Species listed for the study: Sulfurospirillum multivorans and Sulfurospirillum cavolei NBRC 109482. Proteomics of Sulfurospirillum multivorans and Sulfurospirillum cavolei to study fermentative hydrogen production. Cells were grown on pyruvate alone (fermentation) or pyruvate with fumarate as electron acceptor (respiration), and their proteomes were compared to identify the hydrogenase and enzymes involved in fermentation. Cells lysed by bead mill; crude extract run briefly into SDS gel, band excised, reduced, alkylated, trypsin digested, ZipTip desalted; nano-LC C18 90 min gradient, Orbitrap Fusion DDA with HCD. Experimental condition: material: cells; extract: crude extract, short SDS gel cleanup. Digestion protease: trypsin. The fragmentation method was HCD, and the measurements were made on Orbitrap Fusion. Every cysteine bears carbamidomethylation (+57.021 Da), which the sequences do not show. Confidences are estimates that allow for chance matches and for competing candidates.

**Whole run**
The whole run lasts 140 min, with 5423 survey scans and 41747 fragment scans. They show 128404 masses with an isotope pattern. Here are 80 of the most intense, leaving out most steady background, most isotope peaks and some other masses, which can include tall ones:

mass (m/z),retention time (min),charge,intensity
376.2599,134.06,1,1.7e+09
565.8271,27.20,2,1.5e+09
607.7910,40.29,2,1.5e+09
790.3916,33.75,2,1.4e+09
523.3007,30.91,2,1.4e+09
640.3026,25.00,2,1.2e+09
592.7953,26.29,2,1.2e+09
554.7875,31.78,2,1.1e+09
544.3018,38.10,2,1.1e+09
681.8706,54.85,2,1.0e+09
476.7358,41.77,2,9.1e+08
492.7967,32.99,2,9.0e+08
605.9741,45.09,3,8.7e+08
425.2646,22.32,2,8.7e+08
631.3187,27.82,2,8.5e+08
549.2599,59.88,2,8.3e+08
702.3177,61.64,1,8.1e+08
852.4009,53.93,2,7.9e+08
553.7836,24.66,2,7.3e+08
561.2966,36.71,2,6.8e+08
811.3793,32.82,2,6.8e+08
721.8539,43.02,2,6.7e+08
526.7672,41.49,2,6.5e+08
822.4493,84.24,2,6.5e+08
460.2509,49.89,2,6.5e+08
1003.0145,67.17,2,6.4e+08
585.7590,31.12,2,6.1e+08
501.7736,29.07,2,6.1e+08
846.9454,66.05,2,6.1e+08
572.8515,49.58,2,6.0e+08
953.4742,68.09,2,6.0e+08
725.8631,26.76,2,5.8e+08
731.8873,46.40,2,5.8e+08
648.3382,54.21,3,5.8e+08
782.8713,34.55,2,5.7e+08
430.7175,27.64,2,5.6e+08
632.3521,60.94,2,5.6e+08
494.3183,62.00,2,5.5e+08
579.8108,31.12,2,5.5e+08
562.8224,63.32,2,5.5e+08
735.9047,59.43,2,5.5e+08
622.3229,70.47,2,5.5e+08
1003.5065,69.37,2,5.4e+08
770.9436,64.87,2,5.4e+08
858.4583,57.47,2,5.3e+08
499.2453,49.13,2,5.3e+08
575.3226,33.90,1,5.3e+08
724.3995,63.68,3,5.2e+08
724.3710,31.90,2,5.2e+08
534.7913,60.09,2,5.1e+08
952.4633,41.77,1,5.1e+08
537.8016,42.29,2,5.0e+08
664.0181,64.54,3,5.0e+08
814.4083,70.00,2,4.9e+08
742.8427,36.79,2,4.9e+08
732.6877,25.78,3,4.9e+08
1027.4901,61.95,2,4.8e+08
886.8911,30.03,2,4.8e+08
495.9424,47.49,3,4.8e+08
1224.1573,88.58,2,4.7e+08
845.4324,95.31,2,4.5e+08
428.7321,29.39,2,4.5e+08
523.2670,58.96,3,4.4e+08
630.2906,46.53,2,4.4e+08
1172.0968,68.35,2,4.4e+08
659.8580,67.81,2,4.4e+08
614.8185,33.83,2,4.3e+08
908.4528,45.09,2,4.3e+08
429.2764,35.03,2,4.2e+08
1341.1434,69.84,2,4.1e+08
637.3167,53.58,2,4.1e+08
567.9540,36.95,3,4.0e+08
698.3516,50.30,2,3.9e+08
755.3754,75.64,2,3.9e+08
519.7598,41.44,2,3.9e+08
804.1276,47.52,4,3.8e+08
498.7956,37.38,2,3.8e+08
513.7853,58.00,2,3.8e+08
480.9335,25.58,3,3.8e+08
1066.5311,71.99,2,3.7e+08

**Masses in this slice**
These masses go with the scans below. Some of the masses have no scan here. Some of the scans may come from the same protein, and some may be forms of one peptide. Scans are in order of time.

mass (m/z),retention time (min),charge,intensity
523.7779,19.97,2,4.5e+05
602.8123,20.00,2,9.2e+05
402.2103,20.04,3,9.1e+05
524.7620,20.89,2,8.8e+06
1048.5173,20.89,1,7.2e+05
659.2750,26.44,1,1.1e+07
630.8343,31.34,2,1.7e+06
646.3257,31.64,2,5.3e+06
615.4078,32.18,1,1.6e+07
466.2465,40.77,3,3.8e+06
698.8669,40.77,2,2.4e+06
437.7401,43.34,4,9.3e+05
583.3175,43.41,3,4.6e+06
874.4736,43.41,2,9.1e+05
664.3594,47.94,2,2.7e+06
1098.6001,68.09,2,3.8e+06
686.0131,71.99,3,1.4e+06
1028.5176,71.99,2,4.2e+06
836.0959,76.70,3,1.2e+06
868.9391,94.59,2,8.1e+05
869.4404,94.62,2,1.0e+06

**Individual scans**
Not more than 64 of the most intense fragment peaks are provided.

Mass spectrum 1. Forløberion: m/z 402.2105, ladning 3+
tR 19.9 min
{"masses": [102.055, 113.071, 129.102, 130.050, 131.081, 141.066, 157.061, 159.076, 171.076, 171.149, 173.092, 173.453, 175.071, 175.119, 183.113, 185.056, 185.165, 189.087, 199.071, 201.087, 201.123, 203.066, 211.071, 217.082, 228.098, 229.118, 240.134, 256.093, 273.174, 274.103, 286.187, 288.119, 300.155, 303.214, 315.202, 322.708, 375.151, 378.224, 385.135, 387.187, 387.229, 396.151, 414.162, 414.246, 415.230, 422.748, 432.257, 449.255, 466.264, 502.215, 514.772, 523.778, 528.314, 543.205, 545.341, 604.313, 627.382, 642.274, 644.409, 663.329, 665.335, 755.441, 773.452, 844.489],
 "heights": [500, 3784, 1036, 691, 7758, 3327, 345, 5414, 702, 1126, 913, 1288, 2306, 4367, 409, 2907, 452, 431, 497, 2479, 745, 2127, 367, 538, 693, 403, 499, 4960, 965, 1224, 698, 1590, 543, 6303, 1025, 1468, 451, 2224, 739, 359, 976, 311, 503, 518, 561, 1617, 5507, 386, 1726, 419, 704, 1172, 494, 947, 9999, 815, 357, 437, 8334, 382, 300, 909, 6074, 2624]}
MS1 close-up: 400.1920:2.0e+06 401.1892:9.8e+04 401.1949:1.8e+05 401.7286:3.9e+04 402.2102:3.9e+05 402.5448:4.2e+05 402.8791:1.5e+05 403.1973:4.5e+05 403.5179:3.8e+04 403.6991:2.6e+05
Proposed sequence: GTDSAEVIEKR
Probability: 0.99
From: Guanylate kinase (gmk, A0AA86ALK0)
Identified fragments:
  102.055 E immonium
  131.081 a_2
  141.066 b_2-H2O
  159.076 b_2
  173.092 internal AE-CO
  175.071 internal DS-CO
  175.119 y_1
  185.056 internal DS-H2O
  189.087 internal TD-CO
  199.071 internal TD-H2O
  201.087 internal AE
  201.123 internal EV-CO
  203.066 internal DS
  217.082 internal TD
  229.118 internal EV
  256.093 b_3-H2O
  273.174 y_4^2
  274.103 b_3
  286.187 y_2-NH3
  288.119 internal SAE
  300.155 internal AEV
  303.214 y_2
  322.708 y_5^2
  375.151 internal TDSA
  378.224 y_6-H2O^2
  387.187 internal SAEV
  387.229 y_6^2
  414.162 b_5-H2O
  414.246 y_3-H2O
  415.230 y_3-NH3
  422.748 y_7^2
  432.257 y_3
  466.264 y_8^2
  514.772 y_9-H2O^2
  523.778 y_9^2
  528.314 y_4-NH3
  543.205 b_6-H2O
  545.341 y_4
  627.382 y_5-NH3
  642.274 b_7-H2O
  644.409 y_5
  755.441 y_6-H2O
  773.452 y_6
  844.489 y_7

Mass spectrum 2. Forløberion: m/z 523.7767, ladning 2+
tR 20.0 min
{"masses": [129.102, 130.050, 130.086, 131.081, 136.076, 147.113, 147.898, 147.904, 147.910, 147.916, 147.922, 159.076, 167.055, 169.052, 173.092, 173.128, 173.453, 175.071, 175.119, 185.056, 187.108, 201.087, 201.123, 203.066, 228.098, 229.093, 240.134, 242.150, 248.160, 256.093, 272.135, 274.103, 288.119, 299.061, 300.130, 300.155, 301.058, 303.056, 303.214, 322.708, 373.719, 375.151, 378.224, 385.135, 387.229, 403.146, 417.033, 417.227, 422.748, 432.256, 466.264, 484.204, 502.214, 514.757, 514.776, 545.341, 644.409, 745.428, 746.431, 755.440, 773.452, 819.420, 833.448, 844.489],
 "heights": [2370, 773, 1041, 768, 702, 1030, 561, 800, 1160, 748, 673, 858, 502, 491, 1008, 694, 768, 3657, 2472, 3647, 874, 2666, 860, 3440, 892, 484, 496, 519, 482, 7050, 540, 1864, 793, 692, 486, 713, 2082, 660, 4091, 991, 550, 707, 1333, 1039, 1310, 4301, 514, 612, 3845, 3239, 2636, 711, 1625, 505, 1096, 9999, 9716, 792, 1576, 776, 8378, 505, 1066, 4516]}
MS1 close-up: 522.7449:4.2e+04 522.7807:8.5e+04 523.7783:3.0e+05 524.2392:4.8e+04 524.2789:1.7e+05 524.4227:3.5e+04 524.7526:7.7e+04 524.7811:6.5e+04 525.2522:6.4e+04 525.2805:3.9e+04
Relative to scan 1, the neutral mass is about 158.07 Da lighter. Shared peaks include scan 1's y_4, y_5, y_5^2, y_6, y_6^2, y_7, y_7^2 and y_8^2.
Proposed sequence: DSAEVIEKR
Probability: 0.99
From: Guanylate kinase (gmk, A0AA86ALK0)
Identified fragments:
  131.081 internal SA-CO
  159.076 internal SA
  173.092 internal AE-CO
  175.071 a_2
  175.119 y_1
  185.056 b_2-H2O
  201.087 internal AE
  203.066 b_2
  256.093 b_3-H2O
  274.103 b_3
  288.119 internal SAE
  300.155 internal AEV
  303.214 y_2
  322.708 y_5^2
  375.151 a_4
  378.224 y_6-H2O^2
  385.135 b_4-H2O
  387.229 y_6^2
  403.146 b_4
  422.748 y_7^2
  432.256 y_3
  466.264 y_8^2
  484.204 b_5-H2O
  502.214 b_5
  514.776 parent-H2O^2
  545.341 y_4
  644.409 y_5
  755.440 y_6-H2O
  773.452 y_6
  844.489 y_7

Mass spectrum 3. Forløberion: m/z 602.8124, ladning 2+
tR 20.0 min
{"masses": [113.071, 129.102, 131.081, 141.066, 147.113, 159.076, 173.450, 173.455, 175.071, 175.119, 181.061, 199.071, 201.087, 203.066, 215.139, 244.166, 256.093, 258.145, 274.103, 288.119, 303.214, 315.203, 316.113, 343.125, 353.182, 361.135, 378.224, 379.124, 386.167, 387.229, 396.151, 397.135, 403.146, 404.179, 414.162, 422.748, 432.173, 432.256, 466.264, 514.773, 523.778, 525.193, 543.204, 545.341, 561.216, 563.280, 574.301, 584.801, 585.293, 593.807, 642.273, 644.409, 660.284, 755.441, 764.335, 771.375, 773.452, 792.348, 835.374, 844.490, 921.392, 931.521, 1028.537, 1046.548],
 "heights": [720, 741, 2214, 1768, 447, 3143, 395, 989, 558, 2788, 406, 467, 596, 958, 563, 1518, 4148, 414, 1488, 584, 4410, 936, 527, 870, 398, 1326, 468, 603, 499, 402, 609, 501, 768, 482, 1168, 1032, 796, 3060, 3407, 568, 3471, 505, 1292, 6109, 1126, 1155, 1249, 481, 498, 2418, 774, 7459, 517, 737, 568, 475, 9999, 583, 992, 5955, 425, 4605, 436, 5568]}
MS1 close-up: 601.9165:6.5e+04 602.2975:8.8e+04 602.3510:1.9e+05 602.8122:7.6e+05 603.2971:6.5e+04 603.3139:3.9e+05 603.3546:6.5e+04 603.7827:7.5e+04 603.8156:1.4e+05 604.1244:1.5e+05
The same neutral mass as scan 1, at another charge and at about the same time. Shared peaks include that scan's y_4, y_5, y_6, y_6^2, y_7, y_7^2, y_8^2 and y_9^2.
Proposed sequence: GTDSAEVIEKR
Probability: 0.99
From: Guanylate kinase (gmk, A0AA86ALK0)
Identified fragments:
  131.081 a_2
  141.066 b_2-H2O
  159.076 b_2
  175.071 internal DS-CO
  175.119 y_1
  201.087 internal AE
  203.066 internal DS
  256.093 b_3-H2O
  258.145 internal EK
  274.103 b_3
  288.119 internal SAE
  303.214 y_2
  343.125 b_4-H2O
  361.135 b_4
  378.224 y_6-H2O^2
  387.229 y_6^2
  403.146 internal DSAE
  404.179 a_5
  414.162 b_5-H2O
  422.748 y_7^2
  432.173 b_5
  432.256 y_3
  466.264 y_8^2
  514.773 y_9-H2O^2
  523.778 y_9^2
  543.204 b_6-H2O
  545.341 y_4
  561.216 b_6
  574.301 y_10^2
  593.807 parent-H2O^2
  642.273 b_7-H2O
  644.409 y_5
  660.284 b_7
  755.441 y_6-H2O
  773.452 y_6
  844.490 y_7
  931.521 y_8
  1028.537 y_9-H2O
  1046.548 y_9

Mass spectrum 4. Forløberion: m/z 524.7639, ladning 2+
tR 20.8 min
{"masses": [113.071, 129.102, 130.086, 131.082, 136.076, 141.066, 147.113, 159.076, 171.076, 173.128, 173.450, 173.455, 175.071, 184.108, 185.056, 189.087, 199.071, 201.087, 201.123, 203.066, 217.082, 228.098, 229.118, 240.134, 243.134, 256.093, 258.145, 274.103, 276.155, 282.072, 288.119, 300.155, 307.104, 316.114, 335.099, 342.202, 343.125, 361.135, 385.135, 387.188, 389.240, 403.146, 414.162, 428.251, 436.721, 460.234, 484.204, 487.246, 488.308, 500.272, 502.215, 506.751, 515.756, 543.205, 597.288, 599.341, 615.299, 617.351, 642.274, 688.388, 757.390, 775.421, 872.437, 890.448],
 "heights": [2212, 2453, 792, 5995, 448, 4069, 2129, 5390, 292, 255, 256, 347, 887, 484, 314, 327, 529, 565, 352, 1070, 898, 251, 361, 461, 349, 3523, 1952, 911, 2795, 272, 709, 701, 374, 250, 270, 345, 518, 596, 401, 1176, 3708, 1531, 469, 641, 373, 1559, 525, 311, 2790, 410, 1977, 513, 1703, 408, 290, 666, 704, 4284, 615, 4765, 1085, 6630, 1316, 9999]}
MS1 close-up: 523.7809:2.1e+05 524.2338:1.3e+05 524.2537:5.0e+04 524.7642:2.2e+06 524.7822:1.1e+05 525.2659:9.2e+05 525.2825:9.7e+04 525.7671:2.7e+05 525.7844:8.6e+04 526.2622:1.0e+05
Against scan 1, the neutral mass is about 156.10 Da lighter. The peaks in common include that scan's b_2 and b_3. Moved by the same mass: that scan's y_2 to 147.113 (y_1 here), y_3 to 276.155 (y_2 here), y_4 to 389.240 (y_3 here), y_5 to 488.308 (y_4 here), y_6 to 617.351 (y_5 here).
Proposed sequence: GTDSAEVIEK
Probability: 0.99
From: Guanylate kinase (gmk, A0AA86ALK0)
Identified fragments:
  129.102 y_1-H2O
  130.086 y_1-NH3
  131.082 a_2
  141.066 b_2-H2O
  147.113 y_1
  159.076 b_2
  175.071 internal DS-CO
  185.056 internal DS-H2O
  189.087 internal TD-CO
  199.071 internal TD-H2O
  201.087 internal AE
  201.123 internal EV-CO
  203.066 internal DS
  217.082 internal TD
  229.118 internal EV
  243.134 internal IE
  256.093 b_3-H2O
  258.145 y_2-H2O
  274.103 b_3
  276.155 y_2
  288.119 internal SAE
  300.155 internal AEV
  342.202 internal EVI
  343.125 b_4-H2O
  361.135 b_4
  387.188 internal SAEV
  389.240 y_3
  403.146 internal DSAE
  414.162 b_5-H2O
  436.721 y_8-H2O^2
  487.246 y_9-H2O^2
  488.308 y_4
  515.756 parent-H2O^2
  543.205 b_6-H2O
  599.341 y_5-H2O
  617.351 y_5
  642.274 b_7-H2O
  688.388 y_6
  775.421 y_7
  872.437 y_8-H2O
  890.448 y_8

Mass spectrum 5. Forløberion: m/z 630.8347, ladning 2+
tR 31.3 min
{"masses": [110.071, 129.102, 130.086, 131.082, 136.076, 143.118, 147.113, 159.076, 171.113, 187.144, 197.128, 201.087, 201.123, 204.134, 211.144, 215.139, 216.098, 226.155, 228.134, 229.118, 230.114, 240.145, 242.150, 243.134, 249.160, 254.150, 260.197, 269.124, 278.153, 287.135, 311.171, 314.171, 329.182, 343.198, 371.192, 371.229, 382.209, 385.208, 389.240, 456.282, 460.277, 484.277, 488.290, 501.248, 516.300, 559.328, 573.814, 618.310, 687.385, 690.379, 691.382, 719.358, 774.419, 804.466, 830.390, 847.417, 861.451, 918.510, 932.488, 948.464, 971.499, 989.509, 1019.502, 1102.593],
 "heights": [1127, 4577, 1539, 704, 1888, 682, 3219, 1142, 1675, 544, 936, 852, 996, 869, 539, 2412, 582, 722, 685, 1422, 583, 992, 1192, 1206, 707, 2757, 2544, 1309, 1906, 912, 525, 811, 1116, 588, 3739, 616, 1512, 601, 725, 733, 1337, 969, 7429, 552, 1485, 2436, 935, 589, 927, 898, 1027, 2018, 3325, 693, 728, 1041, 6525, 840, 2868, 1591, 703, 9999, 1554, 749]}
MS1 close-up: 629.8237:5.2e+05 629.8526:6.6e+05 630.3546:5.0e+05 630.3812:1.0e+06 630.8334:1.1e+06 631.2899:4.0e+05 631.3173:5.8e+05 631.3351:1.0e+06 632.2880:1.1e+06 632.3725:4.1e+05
Proposed sequence: GTIGASSQAPIMK
Probability: 0.99
From: Flagellum-specific ATP synthase FliI (fliI, A0AA86E3V9)
Identified fragments:
  129.102 y_1-H2O
  130.086 y_1-NH3
  131.082 a_2
  143.118 internal IG-CO
  147.113 y_1
  159.076 b_2
  171.113 internal IG
  187.144 internal TI-CO
  197.128 internal TI-H2O
  211.144 internal PI
  215.139 internal TI
  216.098 internal SQ
  242.150 internal IGA
  254.150 b_3-H2O
  269.124 internal SQA-H2O
  278.153 y_2
  287.135 internal SQA
  311.171 b_4-H2O
  329.182 b_4
  343.198 internal TIGA
  382.209 b_5-H2O
  488.290 y_4
  559.328 y_5
  687.385 y_6
  774.419 y_7
  861.451 y_8
  932.488 y_9
  971.499 y_10-H2O
  989.509 y_10
  1102.593 y_11

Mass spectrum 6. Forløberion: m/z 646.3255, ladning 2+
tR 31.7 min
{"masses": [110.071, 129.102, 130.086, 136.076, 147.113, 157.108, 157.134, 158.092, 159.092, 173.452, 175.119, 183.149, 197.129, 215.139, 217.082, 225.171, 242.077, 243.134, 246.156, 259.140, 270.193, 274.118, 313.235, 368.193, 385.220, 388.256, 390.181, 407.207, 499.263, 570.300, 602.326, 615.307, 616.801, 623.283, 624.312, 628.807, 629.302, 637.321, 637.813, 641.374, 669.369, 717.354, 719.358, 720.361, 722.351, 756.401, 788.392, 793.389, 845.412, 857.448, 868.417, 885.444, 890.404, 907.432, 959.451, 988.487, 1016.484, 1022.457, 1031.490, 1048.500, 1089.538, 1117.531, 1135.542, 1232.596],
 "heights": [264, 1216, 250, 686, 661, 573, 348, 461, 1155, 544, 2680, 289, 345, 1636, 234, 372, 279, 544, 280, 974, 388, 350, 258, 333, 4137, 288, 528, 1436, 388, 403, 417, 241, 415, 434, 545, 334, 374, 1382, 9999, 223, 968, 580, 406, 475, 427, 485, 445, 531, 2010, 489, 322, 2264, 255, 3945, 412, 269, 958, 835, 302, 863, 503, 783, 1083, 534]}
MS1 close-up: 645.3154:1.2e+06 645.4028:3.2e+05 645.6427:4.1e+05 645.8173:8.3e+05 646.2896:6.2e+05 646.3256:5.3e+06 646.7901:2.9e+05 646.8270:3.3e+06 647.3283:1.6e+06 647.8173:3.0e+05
Proposed sequence: RLDNAVSEMTR
Probability: 0.99
From: Guanylate kinase (gmk, A0AA86ALK0)
Identified fragments:
  157.108 y_1-H2O
  158.092 y_1-NH3
  175.119 y_1
  217.082 internal SE
  259.140 y_2-NH3
  270.193 b_2
  368.193 b_3-NH3
  385.220 b_3
  390.181 y_3-NH3
  407.207 y_3
  499.263 b_4
  570.300 b_5
  623.283 y_5
  637.321 parent-H2O^2
  637.813 parent-NH3^2
  641.374 a_6
  669.369 b_6
  722.351 y_6
  756.401 b_7
  793.389 y_7
  857.448 a_8
  868.417 b_8-NH3
  885.444 b_8
  890.404 y_8-NH3
  907.432 y_8
  988.487 a_9
  1016.484 b_9
  1022.457 y_9
  1089.538 a_10
  1117.531 b_10
  1135.542 y_10

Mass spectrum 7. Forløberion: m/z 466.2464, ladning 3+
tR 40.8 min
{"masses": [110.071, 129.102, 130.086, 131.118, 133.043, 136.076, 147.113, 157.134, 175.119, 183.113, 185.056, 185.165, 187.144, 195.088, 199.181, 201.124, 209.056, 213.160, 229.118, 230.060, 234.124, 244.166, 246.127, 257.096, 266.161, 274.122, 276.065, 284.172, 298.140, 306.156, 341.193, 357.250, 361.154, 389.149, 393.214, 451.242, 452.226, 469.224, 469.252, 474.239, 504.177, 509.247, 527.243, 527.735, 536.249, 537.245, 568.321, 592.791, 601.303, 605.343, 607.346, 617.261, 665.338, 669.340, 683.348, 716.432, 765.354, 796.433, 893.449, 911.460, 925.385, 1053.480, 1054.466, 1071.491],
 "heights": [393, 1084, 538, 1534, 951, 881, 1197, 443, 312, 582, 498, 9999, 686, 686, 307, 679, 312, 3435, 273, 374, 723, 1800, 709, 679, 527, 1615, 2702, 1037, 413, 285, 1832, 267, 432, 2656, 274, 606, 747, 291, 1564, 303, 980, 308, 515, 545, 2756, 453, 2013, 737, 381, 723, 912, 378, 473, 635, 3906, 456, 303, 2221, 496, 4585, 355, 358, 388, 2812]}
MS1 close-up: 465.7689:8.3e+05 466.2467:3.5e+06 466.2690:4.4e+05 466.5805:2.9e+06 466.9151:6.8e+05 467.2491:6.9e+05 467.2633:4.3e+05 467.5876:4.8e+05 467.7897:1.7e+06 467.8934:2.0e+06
Proposed sequence: LVICDIDVQGHK
Probability: 0.99
From: Guanylate kinase (gmk, A0AA86ALK0)
Identified fragments:
  110.071 H immonium
  129.102 y_1-H2O
  130.086 y_1-NH3
  133.043 C(cam) immonium
  147.113 y_1
  185.165 a_2
  195.088 internal GH
  201.124 internal DI-CO
  213.160 b_2
  229.118 internal DI
  246.127 internal IC-CO
  266.161 y_2-H2O
  274.122 internal IC
  276.065 internal CD
  284.172 y_2
  341.193 y_3
  389.149 internal ICD
  451.242 y_4-H2O
  452.226 y_4-NH3
  469.252 y_4
  504.177 internal CDID
  527.243 y_9-H2O^2
  527.735 y_9-NH3^2
  536.249 y_9^2
  568.321 y_5
  592.791 y_10^2
  601.303 b_5
  665.338 y_6-H2O
  683.348 y_6
  796.433 y_7
  893.449 y_8-H2O
  911.460 y_8
  1053.480 y_9-H2O
  1054.466 y_9-NH3
  1071.491 y_9

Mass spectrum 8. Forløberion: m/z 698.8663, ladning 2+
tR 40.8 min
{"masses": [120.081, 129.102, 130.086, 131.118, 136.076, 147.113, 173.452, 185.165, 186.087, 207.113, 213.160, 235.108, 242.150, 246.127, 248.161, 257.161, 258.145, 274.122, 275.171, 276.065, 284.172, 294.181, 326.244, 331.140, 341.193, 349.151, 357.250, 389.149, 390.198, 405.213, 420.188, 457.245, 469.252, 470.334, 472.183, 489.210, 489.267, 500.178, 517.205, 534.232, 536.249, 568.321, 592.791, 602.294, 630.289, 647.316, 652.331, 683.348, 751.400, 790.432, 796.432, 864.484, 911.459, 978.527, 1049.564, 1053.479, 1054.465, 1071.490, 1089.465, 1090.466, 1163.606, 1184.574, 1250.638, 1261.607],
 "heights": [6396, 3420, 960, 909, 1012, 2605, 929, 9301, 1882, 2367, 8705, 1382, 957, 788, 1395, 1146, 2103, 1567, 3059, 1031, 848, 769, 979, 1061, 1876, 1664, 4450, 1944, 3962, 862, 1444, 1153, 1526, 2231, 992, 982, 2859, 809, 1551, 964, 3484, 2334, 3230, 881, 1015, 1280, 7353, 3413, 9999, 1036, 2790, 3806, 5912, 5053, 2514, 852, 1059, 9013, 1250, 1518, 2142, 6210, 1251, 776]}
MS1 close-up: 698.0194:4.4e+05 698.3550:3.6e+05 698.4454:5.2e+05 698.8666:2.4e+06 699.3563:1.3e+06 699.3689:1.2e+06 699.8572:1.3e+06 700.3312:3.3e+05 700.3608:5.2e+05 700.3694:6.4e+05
Same neutral mass as scan 7, in a different charge state and at about the same time. Shared peaks include scan 7's y_4, y_5, y_6, y_7, y_8, y_9, y_9^2 and y_10^2.
Proposed sequence: LVICDIDVQGHK
Probability: 0.99
From: Guanylate kinase (gmk, A0AA86ALK0)
Identified fragments:
  129.102 y_1-H2O
  130.086 y_1-NH3
  147.113 y_1
  185.165 a_2
  186.087 internal QG
  213.160 b_2
  246.127 internal IC-CO
  274.122 internal IC
  276.065 internal CD
  284.172 y_2
  326.244 b_3
  341.193 y_3
  389.149 internal ICD
  469.252 y_4
  536.249 y_9^2
  568.321 y_5
  592.791 y_10^2
  683.348 y_6
  796.432 y_7
  911.459 y_8
  1053.479 y_9-H2O
  1054.465 y_9-NH3
  1071.490 y_9
  1184.574 y_10
Apparently also in the isolation window: FSNANIVYVDQK (2+, m/z 699.36): b_2 235.108, y_2 275.171, b_3 349.151, y_3 390.198, b_4 420.188, y_4 489.267, b_5 534.232, b_6 647.316, y_5 652.331, y_6 751.400, y_7 864.484, y_8 978.527, y_9 1049.564, y_10 1163.606, y_11 1250.638

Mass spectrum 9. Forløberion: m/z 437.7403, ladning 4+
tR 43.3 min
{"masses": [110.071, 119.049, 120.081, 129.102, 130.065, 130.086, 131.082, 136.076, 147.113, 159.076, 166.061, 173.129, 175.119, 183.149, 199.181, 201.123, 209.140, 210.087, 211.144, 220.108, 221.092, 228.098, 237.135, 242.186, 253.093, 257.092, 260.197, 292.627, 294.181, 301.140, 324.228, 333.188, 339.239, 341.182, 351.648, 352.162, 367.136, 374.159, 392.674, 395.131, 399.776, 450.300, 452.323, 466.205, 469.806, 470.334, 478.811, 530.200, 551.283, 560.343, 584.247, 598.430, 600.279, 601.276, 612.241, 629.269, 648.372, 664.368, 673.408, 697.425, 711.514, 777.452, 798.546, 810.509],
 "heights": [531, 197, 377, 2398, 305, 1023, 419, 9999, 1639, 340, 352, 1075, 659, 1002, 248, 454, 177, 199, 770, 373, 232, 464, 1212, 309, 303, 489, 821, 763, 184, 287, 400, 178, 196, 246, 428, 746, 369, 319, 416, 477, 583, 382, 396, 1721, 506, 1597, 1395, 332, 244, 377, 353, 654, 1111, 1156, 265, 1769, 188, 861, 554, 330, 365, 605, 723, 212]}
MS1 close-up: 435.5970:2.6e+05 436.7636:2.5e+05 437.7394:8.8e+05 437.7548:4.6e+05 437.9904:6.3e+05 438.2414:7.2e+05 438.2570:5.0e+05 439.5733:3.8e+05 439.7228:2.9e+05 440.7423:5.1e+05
Proposed sequence: VHDNYYGTSLKPILK
Probability: 0.99
From: Guanylate kinase (gmk, A0AA86ALK0)
Identified fragments:
  110.071 H immonium
  129.102 y_1-H2O
  130.086 y_1-NH3
  131.082 internal GT-CO
  136.076 Y immonium
  147.113 y_1
  159.076 internal GT
  173.129 internal SL-CO
  183.149 internal PI-CO
  201.123 internal SL
  209.140 a_2
  211.144 internal PI
  221.092 internal YG
  237.135 b_2
  242.186 y_2-H2O
  253.093 internal HD
  260.197 y_2
  324.228 internal PIL
  339.239 internal LKP
  352.162 b_3
  367.136 internal HDN
  399.776 y_7^2
  450.300 y_8^2
  452.323 y_4-H2O
  466.205 b_4
  469.806 y_9-H2O^2
  470.334 y_4
  478.811 y_9^2
  530.200 internal HDNY
  560.343 y_10^2
  598.430 y_5
  601.276 a_5
  612.241 b_5-NH3
  629.269 b_5
  711.514 y_6
  798.546 y_7

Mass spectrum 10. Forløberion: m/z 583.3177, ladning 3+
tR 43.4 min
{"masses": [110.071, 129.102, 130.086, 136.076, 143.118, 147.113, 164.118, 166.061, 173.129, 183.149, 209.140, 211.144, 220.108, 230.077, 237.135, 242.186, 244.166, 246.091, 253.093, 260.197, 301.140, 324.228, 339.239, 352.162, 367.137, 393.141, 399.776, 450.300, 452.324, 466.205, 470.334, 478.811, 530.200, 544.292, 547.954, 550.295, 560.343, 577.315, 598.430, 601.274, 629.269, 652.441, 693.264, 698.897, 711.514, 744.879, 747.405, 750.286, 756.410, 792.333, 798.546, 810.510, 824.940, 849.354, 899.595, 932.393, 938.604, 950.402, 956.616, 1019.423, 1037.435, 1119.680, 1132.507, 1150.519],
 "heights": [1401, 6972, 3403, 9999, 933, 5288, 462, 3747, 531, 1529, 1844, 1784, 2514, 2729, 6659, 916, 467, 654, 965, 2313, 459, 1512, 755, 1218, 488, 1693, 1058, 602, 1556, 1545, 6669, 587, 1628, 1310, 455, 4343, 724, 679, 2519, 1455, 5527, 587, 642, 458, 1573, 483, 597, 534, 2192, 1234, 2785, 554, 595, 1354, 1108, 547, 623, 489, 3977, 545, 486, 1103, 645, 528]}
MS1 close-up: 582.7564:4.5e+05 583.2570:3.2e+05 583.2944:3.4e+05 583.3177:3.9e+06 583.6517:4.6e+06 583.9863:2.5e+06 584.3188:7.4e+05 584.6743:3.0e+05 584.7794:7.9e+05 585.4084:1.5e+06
The same neutral mass as scan 9, at another charge and at about the same time. Shared peaks include that scan's y_4, y_5, y_6, y_7, y_7^2, y_8^2, y_9^2 and y_10^2.
Proposed sequence: VHDNYYGTSLKPILK
Probability: 0.99
From: Guanylate kinase (gmk, A0AA86ALK0)
Identified fragments:
  110.071 H immonium
  129.102 y_1-H2O
  130.086 y_1-NH3
  136.076 Y immonium
  147.113 y_1
  183.149 internal PI-CO
  209.140 a_2
  211.144 internal PI
  230.077 internal DN
  237.135 b_2
  242.186 y_2-H2O
  253.093 internal HD
  260.197 y_2
  324.228 internal PIL
  339.239 internal LKP
  352.162 b_3
  367.137 internal HDN
  393.141 internal DNY
  399.776 y_7^2
  450.300 y_8^2
  452.324 y_4-H2O
  466.205 b_4
  470.334 y_4
  478.811 y_9^2
  530.200 internal HDNY
  550.295 y_14^3
  560.343 y_10^2
  577.315 parent-H2O^3
  598.430 y_5
  601.274 a_5
  629.269 b_5
  698.897 y_12^2
  711.514 y_6
  744.879 b_13^2
  747.405 y_13-H2O^2
  756.410 y_13^2
  792.333 b_6
  798.546 y_7
  824.940 y_14^2
  849.354 b_7
  899.595 y_8
  932.393 b_8-H2O
  938.604 y_9-H2O
  950.402 b_8
  956.616 y_9
  1019.423 b_9-H2O
  1037.435 b_9
  1119.680 y_10
  1132.507 b_10-H2O
  1150.519 b_10

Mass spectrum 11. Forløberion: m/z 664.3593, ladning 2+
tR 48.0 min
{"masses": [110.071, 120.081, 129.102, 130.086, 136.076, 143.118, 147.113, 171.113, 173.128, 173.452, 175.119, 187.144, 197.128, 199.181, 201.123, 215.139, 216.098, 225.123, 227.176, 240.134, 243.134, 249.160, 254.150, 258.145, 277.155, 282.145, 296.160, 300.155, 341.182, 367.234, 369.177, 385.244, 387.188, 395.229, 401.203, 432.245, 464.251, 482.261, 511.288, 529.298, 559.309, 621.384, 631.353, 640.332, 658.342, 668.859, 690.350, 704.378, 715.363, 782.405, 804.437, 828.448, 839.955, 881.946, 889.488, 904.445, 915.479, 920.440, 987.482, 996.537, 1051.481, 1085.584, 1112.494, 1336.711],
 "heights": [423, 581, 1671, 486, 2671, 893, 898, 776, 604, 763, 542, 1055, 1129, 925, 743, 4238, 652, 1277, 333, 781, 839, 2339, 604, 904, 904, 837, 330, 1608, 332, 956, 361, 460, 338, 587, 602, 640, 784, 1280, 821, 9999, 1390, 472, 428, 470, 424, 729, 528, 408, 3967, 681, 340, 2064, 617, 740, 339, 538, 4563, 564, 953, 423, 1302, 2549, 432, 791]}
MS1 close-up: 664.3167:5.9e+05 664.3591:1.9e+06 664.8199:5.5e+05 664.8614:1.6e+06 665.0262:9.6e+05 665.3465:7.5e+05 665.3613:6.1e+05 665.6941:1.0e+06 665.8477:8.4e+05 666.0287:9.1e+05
Proposed sequence: EIGLSLGEPPTSK
Probability: 0.99
From: Flagellum-specific ATP synthase FliI (fliI, A0AA86E3V9)
Identified fragments:
  129.102 y_1-H2O
  130.086 y_1-NH3
  143.118 internal IG-CO
  147.113 y_1
  171.113 internal IG
  173.128 internal LS-CO
  201.123 internal LS
  215.139 a_2
  225.123 b_2-H2O
  240.134 internal GLS-H2O
  243.134 b_2
  258.145 internal GLS
  282.145 b_3-H2O
  296.160 internal PPT
  300.155 b_3
  387.188 internal SLGE
  395.229 b_4-H2O
  432.245 y_4
  482.261 b_5-H2O
  511.288 y_5-H2O
  529.298 y_5
  640.332 y_6-H2O
  658.342 y_6
  715.363 y_7
  828.448 y_8
  915.479 y_9
  1085.584 y_11

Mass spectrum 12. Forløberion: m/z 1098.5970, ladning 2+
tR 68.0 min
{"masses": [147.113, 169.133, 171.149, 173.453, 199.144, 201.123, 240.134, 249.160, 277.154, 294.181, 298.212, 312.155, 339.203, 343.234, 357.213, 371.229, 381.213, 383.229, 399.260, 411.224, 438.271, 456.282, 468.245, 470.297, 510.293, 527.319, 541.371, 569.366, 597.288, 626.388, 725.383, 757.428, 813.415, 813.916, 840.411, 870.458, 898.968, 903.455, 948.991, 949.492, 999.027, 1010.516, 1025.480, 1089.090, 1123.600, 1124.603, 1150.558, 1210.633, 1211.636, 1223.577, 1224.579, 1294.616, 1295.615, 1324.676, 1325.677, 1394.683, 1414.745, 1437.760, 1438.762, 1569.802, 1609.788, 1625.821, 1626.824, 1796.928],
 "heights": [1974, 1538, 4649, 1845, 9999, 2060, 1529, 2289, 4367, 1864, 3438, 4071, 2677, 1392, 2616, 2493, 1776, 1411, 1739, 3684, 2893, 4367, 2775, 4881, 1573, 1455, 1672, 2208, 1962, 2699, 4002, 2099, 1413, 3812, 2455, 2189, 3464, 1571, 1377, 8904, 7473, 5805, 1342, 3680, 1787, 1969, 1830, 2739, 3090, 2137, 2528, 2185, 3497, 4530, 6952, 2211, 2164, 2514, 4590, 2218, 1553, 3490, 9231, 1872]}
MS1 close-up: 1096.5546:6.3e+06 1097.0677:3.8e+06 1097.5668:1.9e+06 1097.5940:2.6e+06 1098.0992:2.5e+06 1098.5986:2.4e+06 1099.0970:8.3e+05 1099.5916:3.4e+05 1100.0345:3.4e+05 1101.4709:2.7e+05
Proposed sequence: none found

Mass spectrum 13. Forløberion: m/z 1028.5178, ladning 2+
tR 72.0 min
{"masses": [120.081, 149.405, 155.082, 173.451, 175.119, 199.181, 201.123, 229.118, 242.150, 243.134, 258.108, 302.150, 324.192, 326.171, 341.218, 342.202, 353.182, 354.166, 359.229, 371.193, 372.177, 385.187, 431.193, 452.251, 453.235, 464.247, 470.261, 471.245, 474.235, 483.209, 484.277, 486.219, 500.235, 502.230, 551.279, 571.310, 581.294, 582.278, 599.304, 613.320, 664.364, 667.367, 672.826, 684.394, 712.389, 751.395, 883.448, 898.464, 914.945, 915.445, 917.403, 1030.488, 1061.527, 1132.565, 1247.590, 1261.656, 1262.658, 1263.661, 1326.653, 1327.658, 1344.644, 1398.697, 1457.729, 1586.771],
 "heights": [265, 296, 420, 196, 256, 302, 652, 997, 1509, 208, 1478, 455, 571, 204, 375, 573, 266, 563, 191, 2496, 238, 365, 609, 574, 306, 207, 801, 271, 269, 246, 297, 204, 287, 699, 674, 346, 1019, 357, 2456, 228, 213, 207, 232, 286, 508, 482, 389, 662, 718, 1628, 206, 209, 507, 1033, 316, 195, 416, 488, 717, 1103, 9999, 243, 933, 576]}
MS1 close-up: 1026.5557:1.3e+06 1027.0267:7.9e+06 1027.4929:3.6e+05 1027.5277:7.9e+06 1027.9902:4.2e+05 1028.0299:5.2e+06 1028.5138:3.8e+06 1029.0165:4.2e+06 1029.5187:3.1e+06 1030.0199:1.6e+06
Proposed sequence: EVLQEIPDAYFSISSTTR
Probability: 0.99
From: Guanylate kinase (gmk, A0AA86ALK0)
Identified fragments:
  120.081 F immonium
  175.119 y_1
  201.123 a_2
  229.118 b_2
  242.150 internal LQ
  243.134 internal EI
  258.108 internal QE
  324.192 b_3-H2O
  326.171 internal IPD
  341.218 internal VLQ
  342.202 b_3
  353.182 internal LQE-H2O
  371.193 internal LQE
  452.251 b_4-H2O
  453.235 b_4-NH3
  464.247 y_4
  470.261 b_4
  484.277 internal LQEI
  551.279 y_5
  571.310 a_5
  581.294 b_5-H2O
  582.278 b_5-NH3
  599.304 b_5
  664.364 y_6
  672.826 y_12^2
  684.394 a_6
  712.389 b_6
  751.395 y_7
  898.464 y_8
  1061.527 y_9
  1132.565 y_10
  1247.590 y_11
  1344.644 y_12
  1457.729 y_13
  1586.771 y_14

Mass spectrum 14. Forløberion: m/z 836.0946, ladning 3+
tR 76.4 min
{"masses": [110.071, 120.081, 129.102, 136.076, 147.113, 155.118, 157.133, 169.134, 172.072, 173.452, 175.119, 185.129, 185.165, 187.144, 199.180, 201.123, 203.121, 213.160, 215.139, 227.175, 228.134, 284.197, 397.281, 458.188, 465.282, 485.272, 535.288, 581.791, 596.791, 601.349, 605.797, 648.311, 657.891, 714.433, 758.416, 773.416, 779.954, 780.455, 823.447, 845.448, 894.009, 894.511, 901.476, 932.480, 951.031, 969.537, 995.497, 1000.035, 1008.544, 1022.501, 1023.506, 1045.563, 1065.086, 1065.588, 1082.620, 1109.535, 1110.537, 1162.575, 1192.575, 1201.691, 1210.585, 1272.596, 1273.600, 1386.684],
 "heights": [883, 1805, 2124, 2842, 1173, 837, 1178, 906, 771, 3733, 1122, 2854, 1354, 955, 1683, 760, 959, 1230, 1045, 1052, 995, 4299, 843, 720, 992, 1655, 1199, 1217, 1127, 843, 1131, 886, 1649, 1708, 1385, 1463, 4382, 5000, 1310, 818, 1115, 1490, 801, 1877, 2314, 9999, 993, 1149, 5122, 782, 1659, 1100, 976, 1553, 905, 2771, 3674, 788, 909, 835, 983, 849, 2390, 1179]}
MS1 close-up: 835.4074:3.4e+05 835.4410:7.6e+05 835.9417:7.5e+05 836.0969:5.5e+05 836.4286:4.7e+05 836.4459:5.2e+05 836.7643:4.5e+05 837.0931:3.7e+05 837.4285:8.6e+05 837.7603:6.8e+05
Proposed sequence: TGDKVFISEQGMMIPVGEELLGR
Probability: 0.60
Alternatives: none of these (prob. 0.40)
From: Flagellum-specific ATP synthase FliI (fliI, A0AA86E3V9), if the peptide is right
Identified fragments:
  120.081 F immonium
  175.119 y_1
  485.272 y_9^2
  581.791 b_11^2
  773.416 y_7
  969.537 y_9
  1065.588 y_10-NH3
  1082.620 y_10
  1162.575 b_11

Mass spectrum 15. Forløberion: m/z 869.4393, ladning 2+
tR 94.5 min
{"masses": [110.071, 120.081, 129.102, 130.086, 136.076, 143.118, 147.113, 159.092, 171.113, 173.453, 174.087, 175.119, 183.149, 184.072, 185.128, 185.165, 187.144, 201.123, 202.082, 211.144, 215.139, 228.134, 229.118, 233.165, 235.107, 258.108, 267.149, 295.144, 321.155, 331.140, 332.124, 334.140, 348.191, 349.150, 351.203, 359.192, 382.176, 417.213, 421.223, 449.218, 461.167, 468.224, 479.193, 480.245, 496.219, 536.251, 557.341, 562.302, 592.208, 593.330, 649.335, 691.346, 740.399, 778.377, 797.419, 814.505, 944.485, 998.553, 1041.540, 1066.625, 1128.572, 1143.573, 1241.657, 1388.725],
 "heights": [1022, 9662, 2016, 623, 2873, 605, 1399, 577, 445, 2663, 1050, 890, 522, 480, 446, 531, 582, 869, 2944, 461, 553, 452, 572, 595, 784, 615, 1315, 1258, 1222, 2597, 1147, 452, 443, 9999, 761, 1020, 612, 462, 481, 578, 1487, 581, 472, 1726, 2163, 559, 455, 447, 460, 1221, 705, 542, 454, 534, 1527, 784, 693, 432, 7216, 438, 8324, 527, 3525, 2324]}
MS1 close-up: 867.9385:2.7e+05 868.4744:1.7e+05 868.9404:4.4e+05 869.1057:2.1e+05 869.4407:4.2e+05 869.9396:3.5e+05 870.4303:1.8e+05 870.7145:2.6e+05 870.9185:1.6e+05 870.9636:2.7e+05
Proposed sequence: NSFFISPFGFIEGFK as its M+1 isotope
Probability: 0.99
From: Flagellum-specific ATP synthase FliI (fliI, A0AA86E3V9)
Identified fragments:
  120.081 F immonium
  129.102 y_1-H2O
  130.086 y_1-NH3
  147.113 y_1
  174.087 a_2
  184.072 b_2-H2O
  201.123 internal IS
  202.082 b_2
  235.107 internal SF
  267.149 internal FF-CO
  295.144 internal FF
  321.155 a_3
  331.140 b_3-H2O
  332.124 b_3-NH3
  334.140 internal EGF
  348.191 internal FIS
  349.150 b_3
  351.203 y_3
  382.176 internal SFF
  449.218 internal PFGF
  468.224 a_4
  479.193 b_4-NH3
  480.245 y_4
  496.219 b_4
  562.302 internal PFGFI
  593.330 y_5
  691.346 internal PFGFIE
  740.399 y_6
  797.419 y_7
  944.485 y_8
  1041.540 y_9
  1128.572 y_10
  1241.657 y_11
  1388.725 y_12

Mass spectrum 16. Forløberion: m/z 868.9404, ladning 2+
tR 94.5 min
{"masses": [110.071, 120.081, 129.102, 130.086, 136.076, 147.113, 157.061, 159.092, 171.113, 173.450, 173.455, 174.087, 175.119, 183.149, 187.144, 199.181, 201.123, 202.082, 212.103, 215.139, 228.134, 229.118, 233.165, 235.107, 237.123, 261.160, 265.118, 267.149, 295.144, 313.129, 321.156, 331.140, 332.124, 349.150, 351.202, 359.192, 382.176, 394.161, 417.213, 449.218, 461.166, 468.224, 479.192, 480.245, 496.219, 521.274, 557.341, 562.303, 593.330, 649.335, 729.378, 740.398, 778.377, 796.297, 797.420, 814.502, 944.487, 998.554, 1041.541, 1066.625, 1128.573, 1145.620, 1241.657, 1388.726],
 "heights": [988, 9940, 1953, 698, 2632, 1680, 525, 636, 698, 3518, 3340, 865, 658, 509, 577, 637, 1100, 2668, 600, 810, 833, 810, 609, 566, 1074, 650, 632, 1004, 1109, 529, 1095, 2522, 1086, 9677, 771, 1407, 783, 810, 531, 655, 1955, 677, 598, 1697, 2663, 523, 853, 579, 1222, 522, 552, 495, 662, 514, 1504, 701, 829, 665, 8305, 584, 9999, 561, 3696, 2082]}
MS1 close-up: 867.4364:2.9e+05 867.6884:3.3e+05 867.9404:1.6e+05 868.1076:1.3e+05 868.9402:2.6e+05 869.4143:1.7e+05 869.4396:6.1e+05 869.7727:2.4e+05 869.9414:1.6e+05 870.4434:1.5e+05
Proposed sequence: NSFFISPFGFIEGFK
Probability: 0.99
From: Flagellum-specific ATP synthase FliI (fliI, A0AA86E3V9)
Identified fragments:
  120.081 F immonium
  129.102 y_1-H2O
  130.086 y_1-NH3
  147.113 y_1
  174.087 a_2
  201.123 internal IS
  202.082 b_2
  233.165 internal FI-CO
  235.107 internal SF
  261.160 internal FI
  267.149 internal FF-CO
  295.144 internal FF
  321.156 a_3
  331.140 b_3-H2O
  332.124 b_3-NH3
  349.150 b_3
  351.202 y_3
  382.176 internal SFF
  449.218 internal PFGF
  468.224 a_4
  479.192 b_4-NH3
  480.245 y_4
  496.219 b_4
  521.274 y_9^2
  562.303 internal PFGFI
  593.330 y_5
  740.398 y_6
  797.420 y_7
  944.487 y_8
  1041.541 y_9
  1128.573 y_10
  1241.657 y_11
  1388.726 y_12

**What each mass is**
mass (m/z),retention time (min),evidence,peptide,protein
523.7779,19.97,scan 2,DSAEVIEKR,gmk
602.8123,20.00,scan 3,GTDSAEVIEKR,gmk
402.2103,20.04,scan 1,GTDSAEVIEKR,gmk
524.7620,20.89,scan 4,GTDSAEVIEK,gmk
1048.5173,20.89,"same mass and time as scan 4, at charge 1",GTDSAEVIEK,gmk
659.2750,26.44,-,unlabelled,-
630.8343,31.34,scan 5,GTIGASSQAPIMK,fliI
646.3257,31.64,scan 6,RLDNAVSEMTR,gmk
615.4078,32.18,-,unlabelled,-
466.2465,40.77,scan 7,LVICDIDVQGHK,gmk
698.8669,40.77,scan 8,LVICDIDVQGHK,gmk
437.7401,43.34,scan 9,VHDNYYGTSLKPILK,gmk
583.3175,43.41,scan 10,VHDNYYGTSLKPILK,gmk
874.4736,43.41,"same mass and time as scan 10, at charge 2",VHDNYYGTSLKPILK,gmk
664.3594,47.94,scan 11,EIGLSLGEPPTSK,fliI
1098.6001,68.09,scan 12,unlabelled,-
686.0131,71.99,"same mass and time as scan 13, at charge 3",EVLQEIPDAYFSISSTTR,gmk
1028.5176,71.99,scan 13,EVLQEIPDAYFSISSTTR,gmk
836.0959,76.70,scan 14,TGDKVFISEQGMMIPVGEELLGR (uncertain),"fliI, if the peptide is right"
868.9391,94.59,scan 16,NSFFISPFGFIEGFK,fliI
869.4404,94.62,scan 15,NSFFISPFGFIEGFK as its M+1 isotope,fliI

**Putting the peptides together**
- Scans 1, 2, 3, 4, 6, 7, 8, 9, 10 and 13: 7 peptides of Guanylate kinase (gmk, A0AA86ALK0). These scans cover residues 16-33, 68-82, 89-100 and 131-151 of its 198 residues.
- Scans 5, 11, 15 and 16: 3 peptides of Flagellum-specific ATP synthase FliI (fliI, A0AA86E3V9). These scans cover residues 64-78, 114-126 and 264-276 of its 434 residues. Scan 14 may belong here too.